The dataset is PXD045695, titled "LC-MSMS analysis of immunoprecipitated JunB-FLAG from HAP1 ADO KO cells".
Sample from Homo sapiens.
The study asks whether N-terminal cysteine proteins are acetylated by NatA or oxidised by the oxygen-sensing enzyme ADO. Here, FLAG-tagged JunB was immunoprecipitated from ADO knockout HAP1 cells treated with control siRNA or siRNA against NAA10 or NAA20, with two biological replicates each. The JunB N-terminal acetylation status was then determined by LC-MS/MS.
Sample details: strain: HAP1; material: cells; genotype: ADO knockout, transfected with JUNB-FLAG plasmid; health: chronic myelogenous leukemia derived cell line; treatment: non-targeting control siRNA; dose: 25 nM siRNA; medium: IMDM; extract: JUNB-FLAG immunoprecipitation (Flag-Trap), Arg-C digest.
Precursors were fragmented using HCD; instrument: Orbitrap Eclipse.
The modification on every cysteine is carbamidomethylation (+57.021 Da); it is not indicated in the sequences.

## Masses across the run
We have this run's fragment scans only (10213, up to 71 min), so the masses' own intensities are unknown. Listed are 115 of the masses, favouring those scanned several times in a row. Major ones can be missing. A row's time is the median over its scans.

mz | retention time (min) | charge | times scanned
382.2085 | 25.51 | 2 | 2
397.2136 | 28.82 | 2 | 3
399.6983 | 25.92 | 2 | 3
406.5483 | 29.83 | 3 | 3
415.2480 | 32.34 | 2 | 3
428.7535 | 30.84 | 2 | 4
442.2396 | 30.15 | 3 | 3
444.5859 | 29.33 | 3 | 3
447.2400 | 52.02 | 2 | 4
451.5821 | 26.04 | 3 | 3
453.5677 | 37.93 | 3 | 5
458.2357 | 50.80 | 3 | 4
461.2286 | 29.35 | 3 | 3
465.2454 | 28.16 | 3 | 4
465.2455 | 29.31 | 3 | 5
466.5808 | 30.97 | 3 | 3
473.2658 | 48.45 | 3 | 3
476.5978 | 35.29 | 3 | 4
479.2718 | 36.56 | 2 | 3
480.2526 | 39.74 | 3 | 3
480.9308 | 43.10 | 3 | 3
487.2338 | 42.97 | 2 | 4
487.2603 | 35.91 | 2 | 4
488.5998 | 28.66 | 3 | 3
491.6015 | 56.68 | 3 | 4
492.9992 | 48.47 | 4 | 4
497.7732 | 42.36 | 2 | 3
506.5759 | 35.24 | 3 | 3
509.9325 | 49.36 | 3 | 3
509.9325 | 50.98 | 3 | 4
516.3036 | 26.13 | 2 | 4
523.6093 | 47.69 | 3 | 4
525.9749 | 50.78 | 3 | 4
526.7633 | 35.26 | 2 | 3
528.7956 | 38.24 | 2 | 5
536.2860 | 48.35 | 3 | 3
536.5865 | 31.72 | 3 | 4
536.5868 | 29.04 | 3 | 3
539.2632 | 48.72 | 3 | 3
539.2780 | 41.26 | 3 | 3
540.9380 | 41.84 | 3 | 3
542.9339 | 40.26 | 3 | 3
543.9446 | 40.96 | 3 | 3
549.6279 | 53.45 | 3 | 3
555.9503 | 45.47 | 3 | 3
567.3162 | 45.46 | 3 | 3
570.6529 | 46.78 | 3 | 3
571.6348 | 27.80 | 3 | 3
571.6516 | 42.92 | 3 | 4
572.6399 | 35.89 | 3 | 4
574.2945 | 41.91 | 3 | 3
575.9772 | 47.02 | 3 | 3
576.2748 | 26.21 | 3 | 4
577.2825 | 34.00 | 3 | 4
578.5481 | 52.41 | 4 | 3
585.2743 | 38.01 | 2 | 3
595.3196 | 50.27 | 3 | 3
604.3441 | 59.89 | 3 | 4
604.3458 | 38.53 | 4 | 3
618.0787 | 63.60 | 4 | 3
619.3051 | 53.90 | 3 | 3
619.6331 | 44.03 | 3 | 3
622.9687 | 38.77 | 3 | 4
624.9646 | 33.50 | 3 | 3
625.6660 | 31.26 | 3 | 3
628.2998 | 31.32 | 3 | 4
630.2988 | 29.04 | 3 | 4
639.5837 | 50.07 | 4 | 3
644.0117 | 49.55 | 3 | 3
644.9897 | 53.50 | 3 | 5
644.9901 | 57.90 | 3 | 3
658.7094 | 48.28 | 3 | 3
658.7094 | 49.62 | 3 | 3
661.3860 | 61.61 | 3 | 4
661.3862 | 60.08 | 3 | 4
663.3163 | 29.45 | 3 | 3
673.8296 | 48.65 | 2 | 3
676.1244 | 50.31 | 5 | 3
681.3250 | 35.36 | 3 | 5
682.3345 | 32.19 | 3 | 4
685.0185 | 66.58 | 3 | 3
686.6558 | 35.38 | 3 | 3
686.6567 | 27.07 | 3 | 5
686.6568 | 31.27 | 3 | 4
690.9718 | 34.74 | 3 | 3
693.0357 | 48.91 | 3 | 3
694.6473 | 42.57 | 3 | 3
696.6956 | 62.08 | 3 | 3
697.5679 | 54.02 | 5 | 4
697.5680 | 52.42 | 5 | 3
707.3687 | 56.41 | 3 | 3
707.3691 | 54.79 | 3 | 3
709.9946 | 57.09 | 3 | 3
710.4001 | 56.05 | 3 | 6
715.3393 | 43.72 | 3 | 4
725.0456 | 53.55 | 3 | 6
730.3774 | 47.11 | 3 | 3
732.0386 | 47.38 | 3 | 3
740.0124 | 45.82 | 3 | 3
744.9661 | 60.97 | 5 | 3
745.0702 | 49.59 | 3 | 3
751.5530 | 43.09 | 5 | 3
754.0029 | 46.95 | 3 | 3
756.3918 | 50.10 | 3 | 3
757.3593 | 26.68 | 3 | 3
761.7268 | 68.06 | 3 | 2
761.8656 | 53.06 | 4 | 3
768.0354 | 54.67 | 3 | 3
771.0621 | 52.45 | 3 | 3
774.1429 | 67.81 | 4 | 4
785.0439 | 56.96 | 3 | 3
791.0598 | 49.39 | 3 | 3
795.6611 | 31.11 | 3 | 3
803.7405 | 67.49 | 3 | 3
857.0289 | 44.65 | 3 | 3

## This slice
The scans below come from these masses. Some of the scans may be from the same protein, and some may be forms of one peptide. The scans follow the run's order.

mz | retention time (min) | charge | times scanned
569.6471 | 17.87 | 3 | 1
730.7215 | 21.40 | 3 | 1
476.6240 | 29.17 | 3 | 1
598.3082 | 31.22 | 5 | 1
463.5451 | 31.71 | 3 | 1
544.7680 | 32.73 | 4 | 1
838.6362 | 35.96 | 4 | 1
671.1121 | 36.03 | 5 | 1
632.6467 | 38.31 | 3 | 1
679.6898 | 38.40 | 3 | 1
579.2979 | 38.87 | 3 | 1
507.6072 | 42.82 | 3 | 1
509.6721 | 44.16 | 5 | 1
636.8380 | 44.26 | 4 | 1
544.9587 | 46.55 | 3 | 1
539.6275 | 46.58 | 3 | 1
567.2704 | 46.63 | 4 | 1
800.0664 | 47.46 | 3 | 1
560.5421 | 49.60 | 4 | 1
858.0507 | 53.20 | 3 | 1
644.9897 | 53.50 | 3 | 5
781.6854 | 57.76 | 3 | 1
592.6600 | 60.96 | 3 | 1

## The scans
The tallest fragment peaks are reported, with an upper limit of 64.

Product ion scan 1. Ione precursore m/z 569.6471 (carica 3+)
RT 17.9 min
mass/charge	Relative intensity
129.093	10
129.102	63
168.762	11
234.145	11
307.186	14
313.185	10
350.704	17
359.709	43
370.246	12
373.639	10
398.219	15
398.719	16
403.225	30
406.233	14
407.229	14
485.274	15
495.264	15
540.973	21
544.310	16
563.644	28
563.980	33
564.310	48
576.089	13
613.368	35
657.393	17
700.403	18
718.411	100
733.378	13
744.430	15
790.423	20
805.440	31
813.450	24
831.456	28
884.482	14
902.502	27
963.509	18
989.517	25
Assigned peaks:
- y2, 234.145
- y4, 406.233
- y7, 718.411
- y7^2+, 359.709
- y8, 805.440
- y8^2+, 403.225
- y10, 963.509
- y15^2+, 733.378
- b3, 370.246
- b5, 544.310
- b6, 657.393
- b7, 744.430
- b8, 831.456
- b9, 902.502
- b10, 989.517
- b10^2+, 495.264
- y7-H2O, 700.403
- y7-H2O^2+, 350.704
- b8-H2O, 813.450
- b8-H2O^2+, 407.229
- b9-H2O, 884.482
- precursor-H2O^3+, 563.644
- precursor-NH3^3+, 563.980
- int PSK, 313.185
- int PSKAT, 485.274
- int PSKATK, 613.368
- precursor-NH3^3+ isotope, 564.310
Shortlist:
1. KIQSSLSSASPSKATKS (prob. 0.99)
Protein: ORC ubiquitin ligase 1 (OBI1, Q5W0B1)

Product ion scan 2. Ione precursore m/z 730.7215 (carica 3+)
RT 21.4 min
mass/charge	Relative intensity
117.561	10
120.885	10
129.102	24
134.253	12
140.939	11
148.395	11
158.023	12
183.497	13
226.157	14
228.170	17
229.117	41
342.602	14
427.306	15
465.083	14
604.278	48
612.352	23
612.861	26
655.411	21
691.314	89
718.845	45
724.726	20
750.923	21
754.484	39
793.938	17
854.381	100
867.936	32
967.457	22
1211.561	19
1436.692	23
Assigned peaks:
- y8, 604.278
- y9, 691.314
- y10, 854.381
- y11, 967.457
- y15, 1436.692
- y15^2+, 718.845
- y18^2+, 867.936
- b2, 229.117
- b6, 655.411
- b7, 754.484
- b11^2+, 612.352
- b14^2+, 793.938
- precursor-H2O^3+, 724.726
- int VK, 228.170
Shortlist:
1. VEVKKAVPKEDIYSGGGGGGSR (prob. 0.90)
Protein: Heterogeneous nuclear ribonucleoprotein A0 (HNRNPA0, Q13151)

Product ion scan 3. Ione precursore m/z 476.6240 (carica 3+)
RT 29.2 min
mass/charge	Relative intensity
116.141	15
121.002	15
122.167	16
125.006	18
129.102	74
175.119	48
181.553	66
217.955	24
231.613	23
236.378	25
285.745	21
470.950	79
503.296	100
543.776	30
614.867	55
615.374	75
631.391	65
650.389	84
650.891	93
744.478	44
Assigned peaks:
- y1, 175.119
- y4, 503.296
- y5, 631.391
- y6, 744.478
- y10^2+, 614.867
- y11^2+, 650.389
- precursor-NH3^3+, 470.950
- y10^2+ isotope, 615.374
- y11^2+ isotope, 650.891
Shortlist:
1. KAIEELLKEAKR (prob. 0.99)
Protein: Protein POLR1D, isoform 2 (POLR1D, P0DPB5)

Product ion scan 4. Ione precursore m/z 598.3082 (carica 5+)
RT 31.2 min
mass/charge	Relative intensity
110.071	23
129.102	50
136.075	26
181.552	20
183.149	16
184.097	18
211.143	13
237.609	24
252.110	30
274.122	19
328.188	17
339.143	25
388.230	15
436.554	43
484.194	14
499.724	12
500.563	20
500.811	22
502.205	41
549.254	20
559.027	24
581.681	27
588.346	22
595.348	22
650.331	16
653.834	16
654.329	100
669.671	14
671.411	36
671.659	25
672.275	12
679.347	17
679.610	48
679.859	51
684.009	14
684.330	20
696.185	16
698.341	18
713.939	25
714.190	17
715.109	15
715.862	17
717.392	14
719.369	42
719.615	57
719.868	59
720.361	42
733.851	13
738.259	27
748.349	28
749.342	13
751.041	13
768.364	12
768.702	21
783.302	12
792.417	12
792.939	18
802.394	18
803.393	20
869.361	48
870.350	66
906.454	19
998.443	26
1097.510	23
Assigned peaks:
- y3, 388.230
- y5, 588.346
- y6, 717.392
- y11^2+, 684.330
- y12^2+, 733.851
- y17^3+, 669.671
- b2, 274.122
- imm H, 110.071
Shortlist:
1. LCVLHEKTPVSEKVTKCCTESLVNR (prob. 0.90)
Protein: Albumin (ALB, P02769, Bos taurus), a common contaminant

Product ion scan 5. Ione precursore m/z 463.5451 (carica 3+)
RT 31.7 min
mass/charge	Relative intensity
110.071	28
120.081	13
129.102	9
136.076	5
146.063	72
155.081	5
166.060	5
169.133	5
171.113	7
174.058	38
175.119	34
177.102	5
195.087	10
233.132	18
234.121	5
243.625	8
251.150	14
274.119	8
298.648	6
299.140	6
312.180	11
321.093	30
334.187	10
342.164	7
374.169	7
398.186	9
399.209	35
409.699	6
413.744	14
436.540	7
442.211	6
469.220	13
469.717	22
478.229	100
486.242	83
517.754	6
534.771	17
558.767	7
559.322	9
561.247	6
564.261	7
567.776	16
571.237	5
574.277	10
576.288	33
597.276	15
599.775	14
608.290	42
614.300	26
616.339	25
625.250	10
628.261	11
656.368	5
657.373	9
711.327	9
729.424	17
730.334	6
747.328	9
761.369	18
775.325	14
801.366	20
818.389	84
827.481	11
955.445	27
Assigned peaks:
- y1, 175.119
- y2, 312.180
- y3, 399.209
- y4, 486.242
- y4^2+, 243.625
- y5, 614.300
- y6, 761.369
- y7, 818.389
- y7^2+, 409.699
- y8, 955.445
- y8^2+, 478.229
- y9^2+, 534.771
- y10^2+, 608.290
- b1, 174.058
- b2, 321.093
- b4, 571.237
- b5, 628.261
- b6, 775.325
- y4-NH3, 469.220
- y5-NH3, 597.276
- y5-H2O^2+, 298.648
- y5-NH3^2+, 299.140
- y7-NH3, 801.366
- y8-NH3^2+, 469.717
- y10-CH4SO^2+, 576.288
- y10-NH3^2+, 599.775
- b5-CH4SO, 564.261
- b6-CH4SO, 711.327
- a1, 146.063
- a6, 747.328
- precursor-CH4SO^3+, 442.211
- int HG, 195.087
- int IH, 251.150
- int M(ox)IH, 398.186
- imm H, 110.071
- imm F, 120.081
Shortlist:
1. (ac)-MM(ox)IHGFQSSHR (prob. 0.99)
Protein: TIP41-like protein (TIPRL, O75663)

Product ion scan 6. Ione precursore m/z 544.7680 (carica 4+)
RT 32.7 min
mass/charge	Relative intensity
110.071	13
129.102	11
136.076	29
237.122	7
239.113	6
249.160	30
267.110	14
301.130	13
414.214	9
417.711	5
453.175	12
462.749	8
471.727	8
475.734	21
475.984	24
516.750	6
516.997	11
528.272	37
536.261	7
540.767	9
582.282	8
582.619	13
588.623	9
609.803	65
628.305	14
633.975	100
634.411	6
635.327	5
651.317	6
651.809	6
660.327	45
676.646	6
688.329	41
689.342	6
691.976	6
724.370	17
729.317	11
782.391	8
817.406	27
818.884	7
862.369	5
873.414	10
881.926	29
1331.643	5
Assigned peaks:
- y7^2+, 462.749
- y8^2+, 528.272
- y9^2+, 609.803
- y10^2+, 660.327
- y11^2+, 724.370
- y13^2+, 817.406
- y14^2+, 881.926
- y15^3+, 633.975
- y15^4+, 475.734
- y16^3+, 688.329
- b3, 414.214
- b6, 729.317
- y10-H2O^2+, 651.317
- y10-NH3^2+, 651.809
- y14-NH3^2+, 873.414
- a2, 249.160
- int HE-CO, 239.113
- int HE, 267.110
- int YH, 301.130
- int HEAD, 453.175
- imm H, 110.071
- imm Y, 136.076
- y15^4+ isotope, 475.984
Shortlist:
1. LYHEADKTYMLREYTSR (prob. 0.99)
Protein: TIP41-like protein (TIPRL, O75663)

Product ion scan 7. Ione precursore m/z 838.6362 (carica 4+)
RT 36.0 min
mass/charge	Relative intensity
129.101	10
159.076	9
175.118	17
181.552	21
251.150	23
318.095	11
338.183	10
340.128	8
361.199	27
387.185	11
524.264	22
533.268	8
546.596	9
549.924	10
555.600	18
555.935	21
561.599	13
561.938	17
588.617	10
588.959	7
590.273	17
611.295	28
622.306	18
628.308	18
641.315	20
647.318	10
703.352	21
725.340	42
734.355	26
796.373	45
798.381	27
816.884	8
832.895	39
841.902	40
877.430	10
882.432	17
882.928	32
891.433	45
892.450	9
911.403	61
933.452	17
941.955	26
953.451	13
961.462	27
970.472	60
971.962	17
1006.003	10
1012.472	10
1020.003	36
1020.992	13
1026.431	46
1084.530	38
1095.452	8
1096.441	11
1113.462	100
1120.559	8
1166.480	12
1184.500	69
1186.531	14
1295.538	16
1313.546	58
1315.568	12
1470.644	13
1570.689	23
Assigned peaks:
- y1, 175.118
- y2, 361.199
- y3, 524.264
- y4, 611.295
- y5, 725.340
- y6, 796.373
- y7, 911.403
- y8, 1026.431
- y9, 1113.462
- y10, 1184.500
- y11, 1313.546
- y14, 1570.689
- b2, 251.150
- b3, 338.183
- b5, 590.273
- b6, 703.352
- b14^2+, 734.355
- b15^2+, 798.381
- b16^2+, 841.902
- b16^3+, 561.599
- b17^2+, 891.433
- b18^2+, 941.955
- b18^3+, 628.308
- b19^2+, 970.472
- b19^3+, 647.318
- b20^2+, 1020.003
- b21^2+, 1084.530
- y9-H2O, 1095.452
- y9-NH3, 1096.441
- y10-H2O, 1166.480
- y11-H2O, 1295.538
- b10-H2O, 1120.559
- b16-H2O^2+, 832.895
- b17-H2O^2+, 882.432
- b17-NH3^2+, 882.928
- b18-NH3^2+, 933.452
- b19-H2O^2+, 961.462
- int TG, 159.076
- int SDD, 318.095
- int SHD, 340.128
- int TGVE, 387.185
- b16^3+ isotope, 561.938
Shortlist:
1. LHSHDIKYGSGSGQQSVTGVEASDDANSYWR (prob. 0.99)
Protein: Stromal cell-derived factor 2-like protein 1 (SDF2L1, Q9HCN8)

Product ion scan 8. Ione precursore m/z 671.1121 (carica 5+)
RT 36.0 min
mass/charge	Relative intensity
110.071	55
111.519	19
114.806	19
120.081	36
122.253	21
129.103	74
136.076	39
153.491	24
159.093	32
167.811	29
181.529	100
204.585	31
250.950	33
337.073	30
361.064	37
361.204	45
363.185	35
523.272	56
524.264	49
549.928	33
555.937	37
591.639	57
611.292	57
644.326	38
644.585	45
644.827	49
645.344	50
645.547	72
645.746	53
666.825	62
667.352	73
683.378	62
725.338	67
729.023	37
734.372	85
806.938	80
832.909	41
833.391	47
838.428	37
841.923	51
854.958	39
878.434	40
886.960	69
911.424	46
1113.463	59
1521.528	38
The same neutral mass as scan 7, at another charge and at about the same time. Shared peaks include that scan's y2, y3, y4, y5 and y9.
Assigned peaks:
- y2, 361.204
- y3, 524.264
- y4, 611.292
- y5, 725.338
- y9, 1113.463
- b16-NH3^2+, 833.391
- imm H, 110.071
- imm Y, 136.076
- imm W, 159.093
Shortlist:
1. LHSHDIKYGSGSGQQSVTGVEASDDANSYWR (prob. 0.60)
2. anything else (prob. 0.40)
Protein: Stromal cell-derived factor 2-like protein 1 (SDF2L1, Q9HCN8), if the peptide is right

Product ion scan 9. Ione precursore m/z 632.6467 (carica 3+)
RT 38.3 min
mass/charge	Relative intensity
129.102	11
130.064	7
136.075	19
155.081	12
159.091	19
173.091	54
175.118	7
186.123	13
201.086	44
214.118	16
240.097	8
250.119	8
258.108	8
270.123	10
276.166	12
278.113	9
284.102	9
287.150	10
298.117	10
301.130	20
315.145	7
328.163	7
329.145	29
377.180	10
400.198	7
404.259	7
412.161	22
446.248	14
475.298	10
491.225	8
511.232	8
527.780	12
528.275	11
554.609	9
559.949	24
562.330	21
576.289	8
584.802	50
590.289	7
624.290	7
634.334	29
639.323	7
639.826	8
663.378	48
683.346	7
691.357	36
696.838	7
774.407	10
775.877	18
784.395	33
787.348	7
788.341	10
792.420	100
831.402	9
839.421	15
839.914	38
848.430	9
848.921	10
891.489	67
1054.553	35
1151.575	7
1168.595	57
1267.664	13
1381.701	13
Assigned peaks:
- y1, 175.118
- y2, 276.166
- y3, 404.259
- y4, 475.298
- y5, 562.330
- y6, 663.378
- y7, 792.420
- y8, 891.489
- y8^2+, 446.248
- y9, 1054.553
- y9^2+, 527.780
- y10, 1168.595
- y10^2+, 584.802
- y11, 1267.664
- y11^2+, 634.334
- y12, 1381.701
- y12^2+, 691.357
- y13^2+, 784.395
- y14^2+, 848.430
- b2, 201.086
- b3, 329.145
- y7-H2O, 774.407
- y10-NH3, 1151.575
- y10-NH3^2+, 576.289
- y13-NH3^2+, 775.877
- y14-H2O^2+, 839.421
- y14-NH3^2+, 839.914
- a2, 173.091
- int NV-CO, 186.123
- int NV, 214.118
- int EQ-H2O, 240.097
- int NY-CO, 250.119
- int EQ, 258.108
- int NY, 278.113
- int QW-CO, 287.150
- int WN, 301.130
- int QW, 315.145
- int NVN, 328.163
- int VNY, 377.180
- int WNV, 400.198
- int NVNY, 491.225
- imm Y, 136.075
- imm W, 159.091
Shortlist:
1. AEQWNVNYVETSAKTR (prob. 0.99)
Protein: Ras-related protein Ral-A (RALA, P11233)

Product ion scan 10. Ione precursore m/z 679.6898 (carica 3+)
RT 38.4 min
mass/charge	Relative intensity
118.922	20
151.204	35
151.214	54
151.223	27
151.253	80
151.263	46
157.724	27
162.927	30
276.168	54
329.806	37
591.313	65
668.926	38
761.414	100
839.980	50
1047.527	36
Assigned peaks:
- y2, 276.168
- y5, 591.313
- y7, 761.414
- y16^2+, 839.980
- b10, 1047.527
Shortlist:
1. TPCPRPPLAGTQGLVTDTR (prob. 0.90)
Protein: Protein Shroom3 (SHROOM3, Q8TF72)

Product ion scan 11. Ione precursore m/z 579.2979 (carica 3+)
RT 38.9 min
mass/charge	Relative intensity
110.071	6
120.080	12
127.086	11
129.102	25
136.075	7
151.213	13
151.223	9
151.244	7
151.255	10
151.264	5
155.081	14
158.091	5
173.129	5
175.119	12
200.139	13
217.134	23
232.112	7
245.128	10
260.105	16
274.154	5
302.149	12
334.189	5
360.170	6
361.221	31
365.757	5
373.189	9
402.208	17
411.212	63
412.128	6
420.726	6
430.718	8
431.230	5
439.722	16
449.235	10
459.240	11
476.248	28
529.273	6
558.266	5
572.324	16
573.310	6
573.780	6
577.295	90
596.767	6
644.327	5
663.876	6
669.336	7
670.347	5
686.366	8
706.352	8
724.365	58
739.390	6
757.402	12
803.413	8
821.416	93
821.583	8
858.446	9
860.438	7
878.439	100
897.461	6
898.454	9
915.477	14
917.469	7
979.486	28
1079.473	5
Assigned peaks:
- y1, 175.119
- y3, 361.221
- y4, 476.248
- y5, 577.295
- y6, 724.365
- y7, 821.416
- y7^2+, 411.212
- y8, 878.439
- y8^2+, 439.722
- y9, 979.486
- b2, 200.139
- b3, 360.170
- b4, 459.240
- b5, 572.324
- b6, 686.366
- b7, 757.402
- b8, 858.446
- b9, 915.477
- y1-NH3, 158.091
- y6-H2O, 706.352
- y7-H2O, 803.413
- y7-H2O^2+, 402.208
- y8-H2O^2+, 430.718
- y11-H2O^2+, 573.780
- b6-NH3, 669.336
- b7-H2O, 739.390
- b8-H2O^2+, 420.726
- b9-H2O, 897.461
- b9-NH3, 898.454
- b9-H2O^2+, 449.235
- int GP-CO, 127.086
- int GP, 155.081
- int PF-CO, 217.134
- int CV-CO, 232.112
- int PF, 245.128
- int CV, 260.105
- int GPF, 302.149
- int CVI, 373.189
- imm F, 120.080
Shortlist:
1. AKCVINATGPFTDSVR (prob. 0.99)
Protein: Glycerol-3-phosphate dehydrogenase, mitochondrial (GPD2, P43304)

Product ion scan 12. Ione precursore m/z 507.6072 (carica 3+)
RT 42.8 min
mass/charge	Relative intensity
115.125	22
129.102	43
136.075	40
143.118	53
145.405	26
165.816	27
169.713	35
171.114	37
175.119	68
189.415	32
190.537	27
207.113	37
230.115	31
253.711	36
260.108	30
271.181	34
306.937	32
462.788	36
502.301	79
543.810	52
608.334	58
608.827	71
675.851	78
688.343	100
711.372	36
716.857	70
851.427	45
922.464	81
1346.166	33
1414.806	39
Assigned peaks:
- y1, 175.119
- y7, 851.427
- y8, 922.464
- y13^2+, 675.851
- y14^2+, 711.372
- b2, 171.114
- a2, 143.118
- int ASA, 230.115
Shortlist:
1. VASAAAKAALEEFSR (prob. 0.90)
Protein: SWI/SNF complex subunit SMARCC1 (SMARCC1, Q92922)

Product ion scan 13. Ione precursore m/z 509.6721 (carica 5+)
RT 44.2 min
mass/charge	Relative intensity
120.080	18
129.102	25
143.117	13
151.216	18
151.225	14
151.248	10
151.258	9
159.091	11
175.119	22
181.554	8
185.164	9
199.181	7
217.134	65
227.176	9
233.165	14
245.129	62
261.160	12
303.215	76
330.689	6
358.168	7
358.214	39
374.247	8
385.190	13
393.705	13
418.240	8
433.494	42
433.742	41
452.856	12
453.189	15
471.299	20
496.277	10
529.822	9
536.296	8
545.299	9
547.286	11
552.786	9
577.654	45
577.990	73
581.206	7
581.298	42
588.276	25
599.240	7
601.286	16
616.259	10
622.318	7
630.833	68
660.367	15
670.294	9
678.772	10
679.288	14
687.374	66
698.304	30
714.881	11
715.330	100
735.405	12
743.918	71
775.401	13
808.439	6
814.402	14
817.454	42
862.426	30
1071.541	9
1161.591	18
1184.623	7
Assigned peaks:
- y1, 175.119
- y2, 303.215
- y3, 418.240
- y4, 547.286
- y5, 660.367
- y5^2+, 330.689
- y6, 775.401
- y7, 862.426
- y9^2+, 552.786
- y10, 1161.591
- y10^2+, 581.298
- y11^2+, 630.833
- y12^2+, 687.374
- y13^2+, 743.918
- y13^3+, 496.277
- y14^2+, 817.454
- y14^3+, 545.299
- y15^3+, 577.654
- b5, 601.286
- b6, 715.330
- b6^2+, 358.168
- b7, 814.402
- y11-NH3^2+, 622.318
- y13-NH3^2+, 735.405
- y14-H2O^2+, 808.439
- b6-NH3, 698.304
- int LL-CO, 199.181
- int PF-CO, 217.134
- int LL, 227.176
- int FL-CO, 233.165
- int PF, 245.129
- int FL, 261.160
- int PFL, 358.214
- int FLL, 374.247
- int PFLL, 471.299
- imm F, 120.080
- y15^3+ isotope, 577.990
Shortlist:
1. VKEDENVPFLLVGNKSDLEDKR (prob. 0.99)
Protein: Ras-related protein Ral-A (RALA, P11233)

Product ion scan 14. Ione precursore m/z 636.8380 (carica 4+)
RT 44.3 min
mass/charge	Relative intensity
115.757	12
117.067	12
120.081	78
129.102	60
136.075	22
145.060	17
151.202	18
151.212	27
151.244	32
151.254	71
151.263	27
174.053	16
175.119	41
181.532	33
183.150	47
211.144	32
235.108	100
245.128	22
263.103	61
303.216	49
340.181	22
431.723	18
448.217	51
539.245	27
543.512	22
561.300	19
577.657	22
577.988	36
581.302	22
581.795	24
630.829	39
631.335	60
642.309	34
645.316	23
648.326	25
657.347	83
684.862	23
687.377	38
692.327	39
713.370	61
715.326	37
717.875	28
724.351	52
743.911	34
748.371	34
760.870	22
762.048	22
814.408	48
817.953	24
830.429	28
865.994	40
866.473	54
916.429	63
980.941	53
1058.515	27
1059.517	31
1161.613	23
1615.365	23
Same neutral mass as scan 13, at another charge and at about the same time. The peaks in common include that scan's y1, y2, y10, y10^2+, y11^2+, y12^2+, y13^2+ and y15^3+.
Assigned peaks:
- y1, 175.119
- y2, 303.216
- y7^2+, 431.723
- y10, 1161.613
- y10^2+, 581.302
- y11^2+, 630.829
- y12^2+, 687.377
- y13^2+, 743.911
- y15^2+, 865.994
- y15^3+, 577.657
- b6, 715.326
- b7, 814.408
- b9, 1058.515
- b2-NH3, 211.144
- b3-NH3, 340.181
- imm F, 120.081
- y15^3+ isotope, 577.988
- y11^2+ isotope, 631.335
- b9 isotope, 1059.517
Shortlist:
1. VKEDENVPFLLVGNKSDLEDKR (prob. 0.90)
Protein: Ras-related protein Ral-A (RALA, P11233)

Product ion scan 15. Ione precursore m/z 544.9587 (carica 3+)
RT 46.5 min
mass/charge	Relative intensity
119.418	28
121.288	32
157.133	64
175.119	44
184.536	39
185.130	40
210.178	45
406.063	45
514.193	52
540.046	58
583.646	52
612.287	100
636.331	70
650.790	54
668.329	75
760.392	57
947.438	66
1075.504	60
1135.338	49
Assigned peaks:
- y1, 175.119
- y8, 947.438
- y11^2+, 668.329
- y13^2+, 760.392
- b2, 185.130
- y11-CH4SO^2+, 636.331
- a2, 157.133
Shortlist:
1. LAILM(ox)KTAEENLDR (prob. 0.90)
Protein: Glycerol-3-phosphate dehydrogenase, mitochondrial (GPD2, P43304)

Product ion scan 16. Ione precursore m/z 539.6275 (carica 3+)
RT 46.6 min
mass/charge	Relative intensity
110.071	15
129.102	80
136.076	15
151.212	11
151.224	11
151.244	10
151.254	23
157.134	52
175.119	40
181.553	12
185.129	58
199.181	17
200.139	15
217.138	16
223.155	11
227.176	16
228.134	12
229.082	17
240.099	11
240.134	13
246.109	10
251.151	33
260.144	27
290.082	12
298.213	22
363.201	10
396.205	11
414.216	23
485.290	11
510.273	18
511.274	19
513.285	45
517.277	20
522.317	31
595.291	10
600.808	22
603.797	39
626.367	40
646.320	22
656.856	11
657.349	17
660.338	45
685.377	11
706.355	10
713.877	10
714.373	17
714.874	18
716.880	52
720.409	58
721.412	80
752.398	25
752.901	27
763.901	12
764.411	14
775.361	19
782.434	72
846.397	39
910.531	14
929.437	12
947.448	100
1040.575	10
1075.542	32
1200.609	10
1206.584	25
Against scan 15, the neutral mass is about 15.99 Da lighter. Recurring here: scan 15's b2, y1 and y8. Moved by the same mass, divided by the ion's charge: scan 15's y11^2+ to 660.338, y13^2+ to 752.398.
Assigned peaks:
- y1, 175.119
- y4, 517.277
- y5, 646.320
- y6, 775.361
- y7, 846.397
- y8, 947.448
- y9, 1075.542
- y10, 1206.584
- y10^2+, 603.797
- y11^2+, 660.338
- y12^2+, 716.880
- y13^2+, 752.398
- b2, 185.129
- b3, 298.213
- y8-H2O, 929.437
- a2, 157.134
- y13^2+ isotope, 752.901
Shortlist:
1. LAILMKTAEENLDR (prob. 0.99)
Protein: Glycerol-3-phosphate dehydrogenase, mitochondrial (GPD2, P43304)
Another precursor seems to contribute: HLYVLVNLCEKPYPLHR [z=4] - b2 251.151, b3 414.216, b4 513.285, y4 522.317, b5 626.367, y5 685.377, y6 782.434, y7 910.531

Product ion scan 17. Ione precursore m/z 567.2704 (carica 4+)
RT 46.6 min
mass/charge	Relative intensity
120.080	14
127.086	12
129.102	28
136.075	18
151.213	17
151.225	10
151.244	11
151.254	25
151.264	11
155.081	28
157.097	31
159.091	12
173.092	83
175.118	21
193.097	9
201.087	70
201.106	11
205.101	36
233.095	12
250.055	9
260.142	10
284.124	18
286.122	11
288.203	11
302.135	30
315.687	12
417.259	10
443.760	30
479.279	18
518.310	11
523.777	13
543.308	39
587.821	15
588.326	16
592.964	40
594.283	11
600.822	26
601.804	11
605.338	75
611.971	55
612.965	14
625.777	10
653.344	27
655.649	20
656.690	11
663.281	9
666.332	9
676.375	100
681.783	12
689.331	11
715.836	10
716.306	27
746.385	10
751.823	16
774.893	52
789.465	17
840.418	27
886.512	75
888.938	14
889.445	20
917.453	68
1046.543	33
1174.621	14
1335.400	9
Assigned peaks:
- y1, 175.118
- y3, 417.259
- y4, 518.310
- y5, 605.338
- y6, 676.375
- y7, 789.465
- y8, 886.512
- y8^2+, 443.760
- y9, 1046.543
- y9^2+, 523.777
- y10^2+, 587.821
- y11^2+, 653.344
- y12^2+, 746.385
- y13^2+, 774.893
- y14^2+, 840.418
- y15^2+, 888.938
- y15^3+, 592.964
- y16^2+, 917.453
- y16^3+, 611.971
- y17^3+, 655.649
- y18^3+, 689.331
- b2, 201.087
- b3, 302.135
- b3-H2O, 284.124
- b12-H2O^2+, 681.783
- a2, 173.092
- int GP-CO, 127.086
- int GP, 155.081
- int TM-CO, 205.101
- int TM, 233.095
- int MK, 260.142
- int MGP, 286.122
- imm W, 159.091
- y10^2+ isotope, 588.326
- y15^2+ isotope, 889.445
Shortlist:
1. AETMGPMGWMKCPLASTNKR (prob. 0.99)
Protein: Protein POLR1D, isoform 2 (POLR1D, P0DPB5)

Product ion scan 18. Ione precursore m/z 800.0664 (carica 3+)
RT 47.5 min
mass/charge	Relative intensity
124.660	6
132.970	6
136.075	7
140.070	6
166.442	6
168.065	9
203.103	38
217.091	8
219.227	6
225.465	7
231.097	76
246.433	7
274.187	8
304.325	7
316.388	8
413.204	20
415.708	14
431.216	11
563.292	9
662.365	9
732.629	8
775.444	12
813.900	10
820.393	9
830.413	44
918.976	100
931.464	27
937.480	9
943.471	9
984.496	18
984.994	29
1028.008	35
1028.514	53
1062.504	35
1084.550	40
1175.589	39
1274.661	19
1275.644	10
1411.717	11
Assigned peaks:
- y8, 830.413
- y8^2+, 415.708
- y9, 931.464
- y10, 1062.504
- y11, 1175.589
- y12, 1274.661
- y13, 1411.717
- y15^2+, 813.900
- y17^2+, 918.976
- y18^2+, 984.496
- y19^2+, 1028.008
- y20^2+, 1084.550
- b2, 231.097
- b4, 431.216
- b4-H2O, 413.204
- a2, 203.103
- int PIQSH, 563.292
- int PIQSHV, 662.365
- y18^2+ isotope, 984.994
- y19^2+ isotope, 1028.514
Shortlist:
1. TELSMPIQSHVIMTPQSQSAGR (prob. 0.99)
Protein: Cyclic AMP-dependent transcription factor ATF-7 (ATF7, P17544)

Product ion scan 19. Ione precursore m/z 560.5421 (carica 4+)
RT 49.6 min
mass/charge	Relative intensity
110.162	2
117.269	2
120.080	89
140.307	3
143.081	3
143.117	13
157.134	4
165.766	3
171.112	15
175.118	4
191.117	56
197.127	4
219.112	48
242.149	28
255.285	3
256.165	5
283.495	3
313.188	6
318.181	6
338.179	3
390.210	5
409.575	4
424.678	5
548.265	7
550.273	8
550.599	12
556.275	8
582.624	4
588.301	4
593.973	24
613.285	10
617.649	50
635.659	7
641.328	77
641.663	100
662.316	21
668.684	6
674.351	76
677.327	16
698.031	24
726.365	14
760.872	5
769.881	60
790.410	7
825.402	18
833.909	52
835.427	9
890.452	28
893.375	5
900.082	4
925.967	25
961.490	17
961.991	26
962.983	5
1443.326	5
Assigned peaks:
- y1, 175.118
- y3, 390.210
- y5^2+, 338.179
- y8^2+, 548.265
- y10^2+, 662.316
- y11^2+, 726.365
- y12^2+, 769.881
- y13^2+, 833.909
- y13^3+, 556.275
- y14^2+, 890.452
- y14^3+, 593.973
- y15^2+, 925.967
- y15^3+, 617.649
- y16^2+, 961.490
- y16^3+, 641.328
- y17^3+, 674.351
- y18^3+, 698.031
- b2, 219.112
- b3, 318.181
- y12-H2O^2+, 760.872
- y13-NH3^2+, 825.402
- a2, 191.117
- int AA, 143.081
- int AV-CO, 143.117
- int AV, 171.112
- int LQ, 242.149
- int AAL, 256.165
- int ALQ, 313.188
- imm F, 120.080
- y16^3+ isotope, 641.663
- y16^2+ isotope, 961.991
Shortlist:
1. FAVAALQSKVEQYERETNR (prob. 0.99)
Protein: ORC ubiquitin ligase 1 (OBI1, Q5W0B1)

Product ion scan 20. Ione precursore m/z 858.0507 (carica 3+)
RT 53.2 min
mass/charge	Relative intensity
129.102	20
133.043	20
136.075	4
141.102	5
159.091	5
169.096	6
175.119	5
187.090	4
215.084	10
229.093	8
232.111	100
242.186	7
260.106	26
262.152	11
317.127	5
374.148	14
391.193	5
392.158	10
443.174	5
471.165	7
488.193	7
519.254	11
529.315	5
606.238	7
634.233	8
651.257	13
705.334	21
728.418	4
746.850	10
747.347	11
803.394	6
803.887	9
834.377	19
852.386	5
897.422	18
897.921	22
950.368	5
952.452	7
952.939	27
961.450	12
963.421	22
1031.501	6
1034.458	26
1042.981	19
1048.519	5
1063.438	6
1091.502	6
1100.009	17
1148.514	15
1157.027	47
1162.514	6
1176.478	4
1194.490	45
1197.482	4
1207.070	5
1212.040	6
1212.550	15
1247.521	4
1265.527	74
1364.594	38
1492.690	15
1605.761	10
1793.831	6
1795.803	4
Assigned peaks:
- y1, 175.119
- y2, 262.152
- y3, 391.193
- y4, 519.254
- y5, 705.334
- y6, 834.377
- y7, 963.421
- y8, 1034.458
- y9, 1194.490
- y10, 1265.527
- y11, 1364.594
- y12, 1492.690
- y12^2+, 746.850
- y13, 1605.761
- y13^2+, 803.394
- y15, 1793.831
- y15^2+, 897.422
- y16^2+, 961.450
- y17^2+, 1042.981
- y18^2+, 1100.009
- y19^2+, 1157.027
- b2, 260.106
- b3, 374.148
- b4, 488.193
- b5, 651.257
- y9-H2O, 1176.478
- y10-H2O, 1247.521
- y16-H2O^2+, 952.452
- y16-NH3^2+, 952.939
- y19-NH3^2+, 1148.514
- b4-NH3, 471.165
- b5-NH3, 634.233
- b9-NH3, 1063.438
- a1, 133.043
- a2, 232.111
- precursor-NH3^3+, 852.386
- int NN, 229.093
- int LK, 242.186
- int QGM, 317.127
- int NNY, 392.158
- imm Y, 136.075
- imm W, 159.091
- y12^2+ isotope, 747.347
- y15^2+ isotope, 897.921
Shortlist:
1. CVNNYQGMLKVACAEEWQESR (prob. 0.99)
Protein: TIP41-like protein (TIPRL, O75663)

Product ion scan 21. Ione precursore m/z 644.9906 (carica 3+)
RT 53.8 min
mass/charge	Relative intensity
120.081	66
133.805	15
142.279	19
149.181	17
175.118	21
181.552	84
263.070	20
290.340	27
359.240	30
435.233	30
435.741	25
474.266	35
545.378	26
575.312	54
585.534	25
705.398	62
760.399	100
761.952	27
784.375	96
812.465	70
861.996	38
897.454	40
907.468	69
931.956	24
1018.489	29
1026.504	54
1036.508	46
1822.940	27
Assigned peaks:
- y1, 175.118
- y3, 359.240
- y4, 474.266
- y5, 575.312
- y7, 760.399
- y8, 907.468
- y9, 1036.508
- b8, 784.375
- b9, 897.454
- b10, 1026.504
- y9-H2O, 1018.489
- imm F, 120.081
Shortlist:
1. IQHGSGFGIEFNATDALR (prob. 0.90)
Protein: TIP41-like protein (TIPRL, O75663)

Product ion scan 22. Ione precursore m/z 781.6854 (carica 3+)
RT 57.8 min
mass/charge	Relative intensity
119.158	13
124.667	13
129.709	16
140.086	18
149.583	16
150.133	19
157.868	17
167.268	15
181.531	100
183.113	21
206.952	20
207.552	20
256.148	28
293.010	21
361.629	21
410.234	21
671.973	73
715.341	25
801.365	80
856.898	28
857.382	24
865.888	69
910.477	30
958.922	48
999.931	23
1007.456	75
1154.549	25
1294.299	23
Assigned peaks:
- y7, 910.477
- y9, 1154.549
- y11^2+, 715.341
- y13^2+, 801.365
- y14^2+, 865.888
- y15^2+, 958.922
- y16^2+, 1007.456
- y16^3+, 671.973
- y14-NH3^2+, 857.382
- b2-H2O, 183.113
Shortlist:
1. LSEPWEGDFQEDHNANLWR (prob. 0.90)
Protein: Protein Shroom3 (SHROOM3, Q8TF72)

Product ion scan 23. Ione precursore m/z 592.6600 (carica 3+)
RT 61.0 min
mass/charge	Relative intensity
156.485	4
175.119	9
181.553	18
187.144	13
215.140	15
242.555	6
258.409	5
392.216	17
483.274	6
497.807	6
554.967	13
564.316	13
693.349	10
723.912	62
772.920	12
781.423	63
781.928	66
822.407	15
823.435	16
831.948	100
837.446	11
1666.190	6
Assigned peaks:
- y1, 175.119
- y4, 564.316
- y5, 693.349
- y6, 822.407
- y11^2+, 723.912
- y12^2+, 781.423
- y13^2+, 831.948
- y13^3+, 554.967
- b2, 215.140
- y12-NH3^2+, 772.920
- y13-NH3^2+, 823.435
- a2, 187.144
- y12^2+ isotope, 781.928
Shortlist:
1. ITDLRKQVEELFER (prob. 0.99)
Protein: General transcription factor II-I (GTF2I, P78347)

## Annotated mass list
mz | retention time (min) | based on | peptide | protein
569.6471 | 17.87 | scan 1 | KIQSSLSSASPSKATKS | OBI1
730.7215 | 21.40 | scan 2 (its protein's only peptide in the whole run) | VEVKKAVPKEDIYSGGGGGGSR | HNRNPA0 (rests on one peptide)
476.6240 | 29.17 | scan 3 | KAIEELLKEAKR | POLR1D
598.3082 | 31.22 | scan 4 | LCVLHEKTPVSEKVTKCCTESLVNR | ALB of Bos taurus, a contaminant
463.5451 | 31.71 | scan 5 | (ac)-MM(ox)IHGFQSSHR | TIPRL
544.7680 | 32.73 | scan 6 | LYHEADKTYMLREYTSR | TIPRL
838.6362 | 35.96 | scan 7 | LHSHDIKYGSGSGQQSVTGVEASDDANSYWR | SDF2L1
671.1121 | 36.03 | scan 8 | LHSHDIKYGSGSGQQSVTGVEASDDANSYWR (uncertain) | SDF2L1, if the peptide is right
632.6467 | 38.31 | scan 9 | AEQWNVNYVETSAKTR | RALA
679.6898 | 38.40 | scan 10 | TPCPRPPLAGTQGLVTDTR | SHROOM3
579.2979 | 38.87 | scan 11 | AKCVINATGPFTDSVR | GPD2
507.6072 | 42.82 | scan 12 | VASAAAKAALEEFSR | SMARCC1
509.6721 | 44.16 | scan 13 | VKEDENVPFLLVGNKSDLEDKR | RALA
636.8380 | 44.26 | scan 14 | VKEDENVPFLLVGNKSDLEDKR | RALA
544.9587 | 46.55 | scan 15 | LAILM(ox)KTAEENLDR | GPD2
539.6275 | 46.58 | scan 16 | LAILMKTAEENLDR | GPD2
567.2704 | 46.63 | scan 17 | AETMGPMGWMKCPLASTNKR | POLR1D
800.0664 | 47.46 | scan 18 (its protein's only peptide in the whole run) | TELSMPIQSHVIMTPQSQSAGR | ATF7 (rests on one peptide)
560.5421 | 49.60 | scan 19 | FAVAALQSKVEQYERETNR | OBI1
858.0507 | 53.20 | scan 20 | CVNNYQGMLKVACAEEWQESR | TIPRL
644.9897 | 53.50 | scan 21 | IQHGSGFGIEFNATDALR | TIPRL
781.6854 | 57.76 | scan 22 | LSEPWEGDFQEDHNANLWR | SHROOM3
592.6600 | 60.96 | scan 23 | ITDLRKQVEELFER | GTF2I

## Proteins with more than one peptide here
- Scans 1 and 19: 2 peptides of ORC ubiquitin ligase 1 (OBI1, Q5W0B1). These scans cover residues 217-235 and 710-726 of its 726 residues.
- Scans 3 and 17: 2 peptides of Protein POLR1D, isoform 2 (POLR1D, P0DPB5). These scans cover residues 10-21 and 26-45 of its 122 residues.
- Scans 5, 6, 20 and 21: 4 peptides of TIP41-like protein (TIPRL, O75663). These scans cover residues 1-11, 57-95 and 201-217 of its 272 residues.
- Scans 9, 13 and 14: 2 peptides of Ras-related protein Ral-A (RALA, P11233). These scans cover residues 114-135 and 146-161 of its 206 residues.
- Scans 10 and 22: 2 peptides of Protein Shroom3 (SHROOM3, Q8TF72). These scans cover residues 622-640 and 1329-1347 of its 1996 residues.
- Scans 11, 15 and 16: 2 peptides of Glycerol-3-phosphate dehydrogenase, mitochondrial (GPD2, P43304). These scans cover residues 283-298 and 701-714 of its 727 residues.